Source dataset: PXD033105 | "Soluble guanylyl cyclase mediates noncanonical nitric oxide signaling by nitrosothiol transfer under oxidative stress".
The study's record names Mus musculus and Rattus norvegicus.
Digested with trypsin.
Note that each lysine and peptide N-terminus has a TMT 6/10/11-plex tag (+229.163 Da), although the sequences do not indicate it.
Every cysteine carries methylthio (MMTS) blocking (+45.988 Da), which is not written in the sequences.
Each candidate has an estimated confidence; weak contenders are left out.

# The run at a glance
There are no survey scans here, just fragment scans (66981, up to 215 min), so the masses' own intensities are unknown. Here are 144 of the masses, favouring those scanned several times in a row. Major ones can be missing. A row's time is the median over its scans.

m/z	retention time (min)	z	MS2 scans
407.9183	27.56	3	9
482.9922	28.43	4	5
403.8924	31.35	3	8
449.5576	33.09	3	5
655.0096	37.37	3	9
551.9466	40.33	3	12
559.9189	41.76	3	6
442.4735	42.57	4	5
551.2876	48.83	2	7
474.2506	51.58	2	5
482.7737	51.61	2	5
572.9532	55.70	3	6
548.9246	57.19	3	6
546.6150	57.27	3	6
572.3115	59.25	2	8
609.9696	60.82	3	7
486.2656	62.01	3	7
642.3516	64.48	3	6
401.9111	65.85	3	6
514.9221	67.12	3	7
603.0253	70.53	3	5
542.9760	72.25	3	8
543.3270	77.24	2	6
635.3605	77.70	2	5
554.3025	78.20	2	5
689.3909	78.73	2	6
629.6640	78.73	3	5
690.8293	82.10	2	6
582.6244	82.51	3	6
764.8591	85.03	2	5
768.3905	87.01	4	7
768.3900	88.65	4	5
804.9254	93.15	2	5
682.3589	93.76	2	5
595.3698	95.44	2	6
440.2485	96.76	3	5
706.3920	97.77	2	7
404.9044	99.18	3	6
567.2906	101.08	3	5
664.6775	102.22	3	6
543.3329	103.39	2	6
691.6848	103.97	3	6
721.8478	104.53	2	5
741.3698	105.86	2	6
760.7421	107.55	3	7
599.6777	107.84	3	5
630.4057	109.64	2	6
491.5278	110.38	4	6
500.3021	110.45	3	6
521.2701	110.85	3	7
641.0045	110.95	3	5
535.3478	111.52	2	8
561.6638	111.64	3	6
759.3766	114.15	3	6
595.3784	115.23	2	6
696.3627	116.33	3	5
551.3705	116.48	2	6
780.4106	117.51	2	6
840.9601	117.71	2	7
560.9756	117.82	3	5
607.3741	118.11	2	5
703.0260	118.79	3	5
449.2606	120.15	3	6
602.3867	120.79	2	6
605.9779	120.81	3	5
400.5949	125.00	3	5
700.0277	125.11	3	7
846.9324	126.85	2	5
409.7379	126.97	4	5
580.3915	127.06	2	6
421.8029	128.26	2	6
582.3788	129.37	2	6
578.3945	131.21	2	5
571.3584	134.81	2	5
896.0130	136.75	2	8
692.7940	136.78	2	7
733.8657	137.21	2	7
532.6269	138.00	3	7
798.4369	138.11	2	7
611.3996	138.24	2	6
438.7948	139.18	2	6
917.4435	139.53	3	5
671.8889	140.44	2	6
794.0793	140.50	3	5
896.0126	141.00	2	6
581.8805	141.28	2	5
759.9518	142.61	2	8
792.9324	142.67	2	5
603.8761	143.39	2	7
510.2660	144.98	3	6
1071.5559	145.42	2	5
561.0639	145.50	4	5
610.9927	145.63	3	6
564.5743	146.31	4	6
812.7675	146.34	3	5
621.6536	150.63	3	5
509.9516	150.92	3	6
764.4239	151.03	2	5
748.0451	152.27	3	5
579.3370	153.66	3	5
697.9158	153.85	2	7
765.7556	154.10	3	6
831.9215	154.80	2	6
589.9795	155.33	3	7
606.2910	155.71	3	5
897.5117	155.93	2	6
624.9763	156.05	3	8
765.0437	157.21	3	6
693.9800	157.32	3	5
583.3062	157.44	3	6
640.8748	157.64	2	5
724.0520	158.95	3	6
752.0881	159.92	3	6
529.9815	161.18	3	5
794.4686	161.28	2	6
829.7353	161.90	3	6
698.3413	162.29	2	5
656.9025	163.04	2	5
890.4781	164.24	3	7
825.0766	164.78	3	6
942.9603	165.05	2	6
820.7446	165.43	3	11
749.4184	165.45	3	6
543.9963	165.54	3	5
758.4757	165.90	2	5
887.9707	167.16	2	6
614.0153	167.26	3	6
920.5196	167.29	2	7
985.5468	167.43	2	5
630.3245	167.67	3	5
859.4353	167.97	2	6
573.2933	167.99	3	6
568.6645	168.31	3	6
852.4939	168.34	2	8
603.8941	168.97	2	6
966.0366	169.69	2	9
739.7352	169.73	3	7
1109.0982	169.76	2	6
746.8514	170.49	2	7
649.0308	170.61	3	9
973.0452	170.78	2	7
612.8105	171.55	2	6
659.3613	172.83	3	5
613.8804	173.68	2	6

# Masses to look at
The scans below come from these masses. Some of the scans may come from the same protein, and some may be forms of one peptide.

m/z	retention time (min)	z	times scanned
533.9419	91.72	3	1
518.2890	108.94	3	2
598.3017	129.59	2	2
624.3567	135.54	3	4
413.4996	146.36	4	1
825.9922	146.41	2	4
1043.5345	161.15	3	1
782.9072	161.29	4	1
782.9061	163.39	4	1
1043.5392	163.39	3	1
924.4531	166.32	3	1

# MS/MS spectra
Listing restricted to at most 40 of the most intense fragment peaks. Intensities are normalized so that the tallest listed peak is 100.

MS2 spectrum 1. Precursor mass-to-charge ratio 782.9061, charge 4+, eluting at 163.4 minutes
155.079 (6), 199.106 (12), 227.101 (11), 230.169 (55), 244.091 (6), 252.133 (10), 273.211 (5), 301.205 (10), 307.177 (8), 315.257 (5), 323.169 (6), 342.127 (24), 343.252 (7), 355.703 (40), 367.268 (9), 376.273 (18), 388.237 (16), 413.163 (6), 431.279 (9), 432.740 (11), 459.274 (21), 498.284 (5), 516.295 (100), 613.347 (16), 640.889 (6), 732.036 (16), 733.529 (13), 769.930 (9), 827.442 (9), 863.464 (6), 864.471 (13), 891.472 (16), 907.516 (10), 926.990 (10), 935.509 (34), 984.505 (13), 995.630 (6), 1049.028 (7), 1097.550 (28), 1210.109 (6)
Candidates: {"ASAGPPPGAPEDAGADEEWVFDKK": "very high, 99%"}
Source protein: Myosin-binding protein C, cardiac-type (Mybpc3, P56741, Rattus norvegicus)
Peak annotations:
- 155.079: int. GP
- 199.106: int. PE-CO
- 227.101: int. PE
- 230.169: whole tag
- 244.091: int. DAG
- 252.133: int. GPP
- 273.211: a1
- 301.205: b1
- 323.169: int. AGPP
- 342.127: int. PED
- 367.268: y2²⁺
- 376.273: y1
- 388.237: b2
- 413.163: int. APED
- 431.279: a3
- 459.274: b3
- 498.284: b4-H2O
- 516.295: b4
- 613.347: b5
- 640.889: y6²⁺
- 732.036: y15³⁺
- 733.529: y2
- 769.930: y8²⁺
- 827.442: y9²⁺
- 864.471: b8
- 891.472: y11²⁺
- 907.516: a9
- 926.990: y12²⁺
- 935.509: b9
- 984.505: y13²⁺
- 995.630: y4
- 1049.028: y14²⁺
- 1097.550: y15²⁺
- 1210.109: y18²⁺

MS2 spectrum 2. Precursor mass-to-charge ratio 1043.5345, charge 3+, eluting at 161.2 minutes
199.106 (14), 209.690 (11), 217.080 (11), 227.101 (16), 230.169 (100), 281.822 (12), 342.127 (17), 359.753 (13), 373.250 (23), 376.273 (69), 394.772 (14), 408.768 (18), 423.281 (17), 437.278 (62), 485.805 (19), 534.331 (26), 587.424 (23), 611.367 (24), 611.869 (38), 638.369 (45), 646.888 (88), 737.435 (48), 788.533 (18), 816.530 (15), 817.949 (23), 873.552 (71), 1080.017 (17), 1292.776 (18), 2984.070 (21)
Candidates: {"KASAGPPPGAPEDAGADEEWVFDK": "high, 90%"}
Source protein: Myosin-binding protein C, cardiac-type (Mybpc3, P56741, Rattus norvegicus)
Peak annotations:
- 199.106: int. PE-CO
- 227.101: int. PE
- 230.169: whole tag
- 342.127: int. PED
- 373.250: b3²⁺
- 376.273: y1
- 408.768: b4²⁺
- 437.278: b5²⁺
- 485.805: b6²⁺
- 534.331: b7²⁺
- 587.424: b1
- 611.367: b9²⁺
- 638.369: y3
- 646.888: b10²⁺
- 737.435: y4
- 788.533: a4
- 816.530: b4
- 873.552: b5
- 1292.776: b10

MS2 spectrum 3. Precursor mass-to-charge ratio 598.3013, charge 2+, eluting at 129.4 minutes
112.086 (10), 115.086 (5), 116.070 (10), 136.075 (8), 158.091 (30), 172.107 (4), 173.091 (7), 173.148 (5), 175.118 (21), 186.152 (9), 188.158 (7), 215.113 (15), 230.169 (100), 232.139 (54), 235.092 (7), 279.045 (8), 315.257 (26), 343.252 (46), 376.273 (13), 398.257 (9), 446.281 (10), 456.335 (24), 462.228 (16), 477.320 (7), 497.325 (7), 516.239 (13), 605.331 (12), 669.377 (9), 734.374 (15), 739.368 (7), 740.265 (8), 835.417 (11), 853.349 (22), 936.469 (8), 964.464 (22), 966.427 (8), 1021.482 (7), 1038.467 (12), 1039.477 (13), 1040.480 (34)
Candidates: {"LLCETEGR": "very high, 99%"}
Source protein: Myosin-binding protein C, cardiac-type (Mybpc3, P56741, Rattus norvegicus)
Peak annotations:
- 112.086: imm R-NH3
- 158.091: y1-NH3
- 175.118: y1
- 215.113: y2-NH3
- 230.169: whole tag
- 232.139: y2
- 279.045: int. CE
- 315.257: a1
- 343.252: b1
- 456.335: b2
- 462.228: y4
- 605.331: b3
- 734.374: b4
- 740.265: y6
- 835.417: b5
- 853.349: y7
- 936.469: a6
- 964.464: b6
- 1021.482: b7

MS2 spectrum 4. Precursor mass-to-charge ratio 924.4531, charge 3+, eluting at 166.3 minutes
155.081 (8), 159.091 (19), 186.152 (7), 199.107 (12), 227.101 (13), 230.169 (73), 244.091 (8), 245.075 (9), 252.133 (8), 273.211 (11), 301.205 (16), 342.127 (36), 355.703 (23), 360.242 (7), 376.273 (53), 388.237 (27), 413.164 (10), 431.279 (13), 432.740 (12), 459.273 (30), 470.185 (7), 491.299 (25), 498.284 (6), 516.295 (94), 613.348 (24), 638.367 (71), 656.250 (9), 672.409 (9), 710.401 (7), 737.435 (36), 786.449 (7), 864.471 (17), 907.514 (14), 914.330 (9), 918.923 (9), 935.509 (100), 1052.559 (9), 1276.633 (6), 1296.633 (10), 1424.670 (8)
Against scan 2, this peptide measures about 357.24 Da lighter. The peaks in common include that scan's y1, y3 and y4. Shifted by that mass: that scan's b5 to 516.295 (b4 here).
Candidates: {"ASAGPPPGAPEDAGADEEWVFDK": "very high, 99%"}
Source protein: Myosin-binding protein C, cardiac-type (Mybpc3, P56741, Rattus norvegicus)
Peak annotations:
- 155.081: int. GP
- 159.091: imm W
- 199.107: int. PE-CO
- 227.101: int. PE
- 230.169: whole tag
- 244.091: int. DAG
- 245.075: int. ED
- 252.133: int. GPP
- 273.211: a1
- 301.205: b1
- 342.127: int. PED
- 360.242: a2
- 376.273: y1
- 388.237: b2
- 413.164: int. APED
- 431.279: a3
- 459.273: b3
- 470.185: int. PEDAG
- 491.299: y2
- 498.284: b4-H2O
- 516.295: b4
- 613.348: b5
- 638.367: y3
- 710.401: b6
- 737.435: y4
- 864.471: b8
- 907.514: a9
- 918.923: y14²⁺
- 935.509: b9
- 1052.559: y6
- 1276.633: b12
- 1296.633: y8
- 1424.670: y10

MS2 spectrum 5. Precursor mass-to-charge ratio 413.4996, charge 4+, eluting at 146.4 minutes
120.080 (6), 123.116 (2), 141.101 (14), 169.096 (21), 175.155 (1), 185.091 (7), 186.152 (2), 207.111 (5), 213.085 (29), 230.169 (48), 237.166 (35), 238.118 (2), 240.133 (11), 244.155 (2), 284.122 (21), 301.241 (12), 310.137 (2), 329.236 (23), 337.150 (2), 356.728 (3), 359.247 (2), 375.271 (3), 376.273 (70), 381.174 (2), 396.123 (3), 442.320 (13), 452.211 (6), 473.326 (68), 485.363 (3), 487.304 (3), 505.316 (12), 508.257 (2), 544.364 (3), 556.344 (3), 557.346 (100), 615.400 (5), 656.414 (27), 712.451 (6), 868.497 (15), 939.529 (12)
Candidates: {"VIDVPDAPAAPK": "very high, 99%"}
Source protein: Myosin-binding protein C, cardiac-type (Mybpc3, P56741, Rattus norvegicus)
Peak annotations:
- 141.101: int. AP-CO
- 169.096: int. AP
- 185.091: int. PD-CO
- 213.085: int. PD
- 230.169: whole tag
- 237.166: y2²⁺
- 240.133: int. APA
- 284.122: int. PDA
- 301.241: a1
- 329.236: b1
- 356.728: y5²⁺
- 359.247: y1-NH3
- 376.273: y1
- 381.174: int. PDAP
- 442.320: b2
- 452.211: int. PDAPA
- 473.326: y2
- 544.364: y3
- 557.346: b3
- 615.400: y4
- 656.414: b4
- 712.451: y5
- 868.497: b6
- 939.529: b7

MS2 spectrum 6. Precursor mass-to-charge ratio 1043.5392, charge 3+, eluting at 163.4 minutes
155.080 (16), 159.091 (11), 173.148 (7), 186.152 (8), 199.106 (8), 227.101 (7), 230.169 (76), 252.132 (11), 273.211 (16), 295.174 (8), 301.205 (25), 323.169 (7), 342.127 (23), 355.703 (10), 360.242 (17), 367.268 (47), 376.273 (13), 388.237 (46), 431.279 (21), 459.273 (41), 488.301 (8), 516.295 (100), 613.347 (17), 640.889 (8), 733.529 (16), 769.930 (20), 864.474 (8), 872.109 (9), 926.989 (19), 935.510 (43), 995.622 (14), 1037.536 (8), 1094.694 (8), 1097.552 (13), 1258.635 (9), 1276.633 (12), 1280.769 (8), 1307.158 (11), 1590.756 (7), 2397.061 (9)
The same neutral mass as scan 1, in a different charge state and at about the same time. Recurring here: that scan's y1, y2, y2²⁺, y4, y6²⁺, y8²⁺, y12²⁺ and y15²⁺.
Candidates: {"ASAGPPPGAPEDAGADEEWVFDKK": "very high, 99%"}
Source protein: Myosin-binding protein C, cardiac-type (Mybpc3, P56741, Rattus norvegicus)
Peak annotations:
- 155.080: int. GP
- 159.091: imm W
- 199.106: int. PE-CO
- 227.101: int. PE
- 230.169: whole tag
- 252.132: int. GPP
- 273.211: a1
- 301.205: b1
- 323.169: int. AGPP
- 342.127: int. PED
- 360.242: a2
- 367.268: y2²⁺
- 376.273: y1
- 388.237: b2
- 431.279: a3
- 459.273: b3
- 488.301: a4
- 516.295: b4
- 613.347: b5
- 640.889: y6²⁺
- 733.529: y2
- 769.930: y8²⁺
- 864.474: b8
- 926.989: y12²⁺
- 935.510: b9
- 995.622: y4
- 1037.536: precursor-H2O³⁺
- 1094.694: y5
- 1097.552: y15²⁺
- 1258.635: y19²⁺
- 1276.633: b12
- 1280.769: y6
- 1307.158: y20²⁺
- 1590.756: b16

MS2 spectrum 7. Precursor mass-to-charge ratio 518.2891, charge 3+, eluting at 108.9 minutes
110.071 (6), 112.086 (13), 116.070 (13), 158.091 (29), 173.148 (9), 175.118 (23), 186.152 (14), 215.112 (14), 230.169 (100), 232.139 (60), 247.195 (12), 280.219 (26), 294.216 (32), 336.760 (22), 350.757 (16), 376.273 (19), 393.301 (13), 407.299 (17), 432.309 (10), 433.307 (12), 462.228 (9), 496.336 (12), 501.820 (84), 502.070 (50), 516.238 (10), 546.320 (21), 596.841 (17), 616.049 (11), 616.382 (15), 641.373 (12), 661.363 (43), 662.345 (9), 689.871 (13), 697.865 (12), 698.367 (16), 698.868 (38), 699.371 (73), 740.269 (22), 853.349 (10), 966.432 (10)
Compared with scan 3, this peptide measures about 357.26 Da heavier. The peaks in common include that scan's y1, y2, y4, y6 and y7.
Candidates: {"KLLCETEGR": "very high, 99%"}
Source protein: Myosin-binding protein C, cardiac-type (Mybpc3, P56741, Rattus norvegicus)
Peak annotations:
- 112.086: imm R-NH3
- 158.091: y1-NH3
- 175.118: y1
- 215.112: y2-NH3
- 230.169: whole tag
- 232.139: y2
- 294.216: b1²⁺
- 350.757: b2²⁺
- 407.299: b3²⁺
- 462.228: y4
- 546.320: b5²⁺
- 596.841: b6²⁺
- 661.363: b7²⁺
- 689.871: b8²⁺
- 740.269: y6
- 853.349: y7
- 966.432: y8

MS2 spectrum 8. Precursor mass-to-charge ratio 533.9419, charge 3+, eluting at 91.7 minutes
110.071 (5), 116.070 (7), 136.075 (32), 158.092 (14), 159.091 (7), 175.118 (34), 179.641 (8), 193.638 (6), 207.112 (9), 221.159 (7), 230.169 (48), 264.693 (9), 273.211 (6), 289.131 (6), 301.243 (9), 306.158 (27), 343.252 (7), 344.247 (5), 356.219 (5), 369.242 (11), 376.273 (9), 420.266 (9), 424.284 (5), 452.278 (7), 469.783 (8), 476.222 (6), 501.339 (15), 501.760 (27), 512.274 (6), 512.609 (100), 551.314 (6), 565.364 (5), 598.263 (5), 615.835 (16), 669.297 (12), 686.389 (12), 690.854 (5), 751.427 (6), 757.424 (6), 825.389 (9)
Candidates: {"RM[Oxidation]IEGVAYEMR": "very high, 99%"}
Source protein: Myosin-binding protein C, cardiac-type (Mybpc3, P56741, Rattus norvegicus)
Peak annotations:
- 136.075: imm Y
- 158.092: y1-NH3
- 175.118: y1
- 193.638: b1²⁺
- 230.169: whole tag
- 289.131: y2-NH3
- 306.158: y2
- 512.609: precursor-CH4SO³⁺
- 598.263: y4
- 669.297: y5
- 757.424: b4-H2O
- 825.389: y7

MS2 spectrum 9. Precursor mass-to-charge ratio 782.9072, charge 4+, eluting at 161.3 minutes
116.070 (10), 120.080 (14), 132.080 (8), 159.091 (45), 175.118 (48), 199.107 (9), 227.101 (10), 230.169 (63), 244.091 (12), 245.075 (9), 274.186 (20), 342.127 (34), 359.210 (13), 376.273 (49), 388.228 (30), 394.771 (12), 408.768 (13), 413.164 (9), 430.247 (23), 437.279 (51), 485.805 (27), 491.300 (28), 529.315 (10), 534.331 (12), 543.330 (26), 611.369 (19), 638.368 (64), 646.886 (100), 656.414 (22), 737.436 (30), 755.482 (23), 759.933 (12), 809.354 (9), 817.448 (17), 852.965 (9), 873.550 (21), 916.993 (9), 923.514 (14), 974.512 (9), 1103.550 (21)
Same neutral mass as scan 2, at another charge and at about the same time. The peaks in common include that scan's b5²⁺, b6²⁺, b7²⁺, b9²⁺, b10²⁺, y1, y3 and y4.
Candidates: {"KASAGPPPGAPEDAGADEEWVFDK": "very high, 99%"}
Source protein: Myosin-binding protein C, cardiac-type (Mybpc3, P56741, Rattus norvegicus)
Peak annotations:
- 120.080: imm F
- 159.091: imm W
- 199.107: int. PE-CO
- 227.101: int. PE
- 230.169: whole tag
- 244.091: int. DAG
- 245.075: int. ED
- 342.127: int. PED
- 376.273: y1
- 408.768: b4²⁺
- 413.164: int. APED
- 437.279: b5²⁺
- 485.805: b6²⁺
- 491.300: y2
- 534.331: b7²⁺
- 611.369: b9²⁺
- 638.368: y3
- 646.886: b10²⁺
- 737.436: y4
- 759.933: b12²⁺
- 817.448: b13²⁺
- 852.965: b14²⁺
- 873.550: b5
- 916.993: b16²⁺
- 923.514: y5
- 974.512: b17²⁺
- 1103.550: b19²⁺

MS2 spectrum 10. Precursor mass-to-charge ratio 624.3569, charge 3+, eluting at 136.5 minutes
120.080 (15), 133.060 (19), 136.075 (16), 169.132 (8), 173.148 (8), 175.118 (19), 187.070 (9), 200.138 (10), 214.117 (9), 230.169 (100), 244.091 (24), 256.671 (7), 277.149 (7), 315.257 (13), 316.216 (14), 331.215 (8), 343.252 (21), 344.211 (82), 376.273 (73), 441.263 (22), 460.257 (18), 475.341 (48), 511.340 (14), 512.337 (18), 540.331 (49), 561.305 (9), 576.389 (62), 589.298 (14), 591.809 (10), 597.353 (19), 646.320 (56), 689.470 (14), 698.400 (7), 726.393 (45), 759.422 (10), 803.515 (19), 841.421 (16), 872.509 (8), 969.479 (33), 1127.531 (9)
Candidates: {"NPVGEDQVNLTVK": "very high, 99%"}
Source protein: Myosin-binding protein C, cardiac-type (Mybpc3, P56741, Rattus norvegicus)
Peak annotations:
- 187.070: int. GE
- 214.117: int. VN
- 230.169: whole tag
- 244.091: int. DQ
- 316.216: a1
- 344.211: b1
- 376.273: y1
- 441.263: b2
- 475.341: y2
- 512.337: a3
- 540.331: b3
- 576.389: y3
- 597.353: b4
- 689.470: y4
- 698.400: a5
- 726.393: b5
- 803.515: y5
- 841.421: b6
- 969.479: b7

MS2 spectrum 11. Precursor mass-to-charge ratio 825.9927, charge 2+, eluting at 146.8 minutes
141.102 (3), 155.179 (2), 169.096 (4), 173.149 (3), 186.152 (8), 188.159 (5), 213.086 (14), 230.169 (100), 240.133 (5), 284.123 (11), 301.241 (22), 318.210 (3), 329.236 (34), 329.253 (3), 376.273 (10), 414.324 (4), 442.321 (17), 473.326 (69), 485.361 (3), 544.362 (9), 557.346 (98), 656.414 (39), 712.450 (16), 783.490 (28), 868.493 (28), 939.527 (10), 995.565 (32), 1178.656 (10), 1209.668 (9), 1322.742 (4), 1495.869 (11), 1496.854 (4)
The same neutral mass as scan 5, in a different charge state and at about the same time. The peaks in common include scan 5's b3, b4, b6, b7, y1, y2, y3 and y5.
Candidates: {"VIDVPDAPAAPK": "very high, 99%"}
Source protein: Myosin-binding protein C, cardiac-type (Mybpc3, P56741, Rattus norvegicus)
Peak annotations:
- 141.102: int. AP-CO
- 169.096: int. AP
- 213.086: int. PD
- 230.169: whole tag
- 240.133: int. APA
- 284.123: int. PDA
- 301.241: a1
- 329.236: b1
- 376.273: y1
- 414.324: a2
- 442.321: b2
- 473.326: y2
- 544.362: y3
- 557.346: b3
- 656.414: b4
- 712.450: y5
- 783.490: y6
- 868.493: b6
- 939.527: b7
- 995.565: y8
- 1178.656: b10
- 1209.668: y10
- 1322.742: y11

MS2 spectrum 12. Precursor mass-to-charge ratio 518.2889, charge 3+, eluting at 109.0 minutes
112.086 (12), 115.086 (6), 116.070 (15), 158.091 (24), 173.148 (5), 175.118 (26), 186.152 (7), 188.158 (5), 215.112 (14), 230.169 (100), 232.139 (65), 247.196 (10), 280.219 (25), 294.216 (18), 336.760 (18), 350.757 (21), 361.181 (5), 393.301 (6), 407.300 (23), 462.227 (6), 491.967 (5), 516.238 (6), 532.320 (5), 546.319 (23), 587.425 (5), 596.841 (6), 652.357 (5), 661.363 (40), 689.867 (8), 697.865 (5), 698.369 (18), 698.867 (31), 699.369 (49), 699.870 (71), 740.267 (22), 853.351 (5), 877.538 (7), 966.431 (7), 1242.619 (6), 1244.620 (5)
The same precursor as scan 7 and at about the same time. Shared peaks include that scan's b7²⁺, b8²⁺, y1, y2, y4, y6, y7 and y8.
Candidates: {"KLLCETEGR": "very high, 99%"}
Source protein: Myosin-binding protein C, cardiac-type (Mybpc3, P56741, Rattus norvegicus)
Peak annotations:
- 112.086: imm R-NH3
- 158.091: y1-NH3
- 175.118: y1
- 215.112: y2-NH3
- 230.169: whole tag
- 232.139: y2
- 294.216: b1²⁺
- 350.757: b2²⁺
- 361.181: y3
- 407.300: b3²⁺
- 462.227: y4
- 546.319: b5²⁺
- 587.425: b1
- 596.841: b6²⁺
- 652.357: b7-H2O²⁺
- 661.363: b7²⁺
- 689.867: b8²⁺
- 740.267: y6
- 853.351: y7
- 966.431: y8

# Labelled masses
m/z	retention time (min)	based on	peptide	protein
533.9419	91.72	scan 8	RM[Oxidation]IEGVAYEMR	Mybpc3
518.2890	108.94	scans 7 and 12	KLLCETEGR	Mybpc3
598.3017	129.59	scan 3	LLCETEGR	Mybpc3
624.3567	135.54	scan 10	NPVGEDQVNLTVK	Mybpc3
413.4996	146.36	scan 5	VIDVPDAPAAPK	Mybpc3
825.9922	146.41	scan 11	VIDVPDAPAAPK	Mybpc3
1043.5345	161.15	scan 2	KASAGPPPGAPEDAGADEEWVFDK	Mybpc3
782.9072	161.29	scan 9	KASAGPPPGAPEDAGADEEWVFDK	Mybpc3
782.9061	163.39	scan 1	ASAGPPPGAPEDAGADEEWVFDKK	Mybpc3
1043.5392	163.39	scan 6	ASAGPPPGAPEDAGADEEWVFDKK	Mybpc3
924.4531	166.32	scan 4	ASAGPPPGAPEDAGADEEWVFDK	Mybpc3

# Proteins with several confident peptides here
- Scans 1, 2, 3, 4, 5, 6, 7, 8, 9, 10, 11 and 12: 8 peptides of Myosin-binding protein C, cardiac-type (Mybpc3, P56741, Rattus norvegicus). These scans cover residues 692-724, 755-779 and 835-845 of its 1274 residues.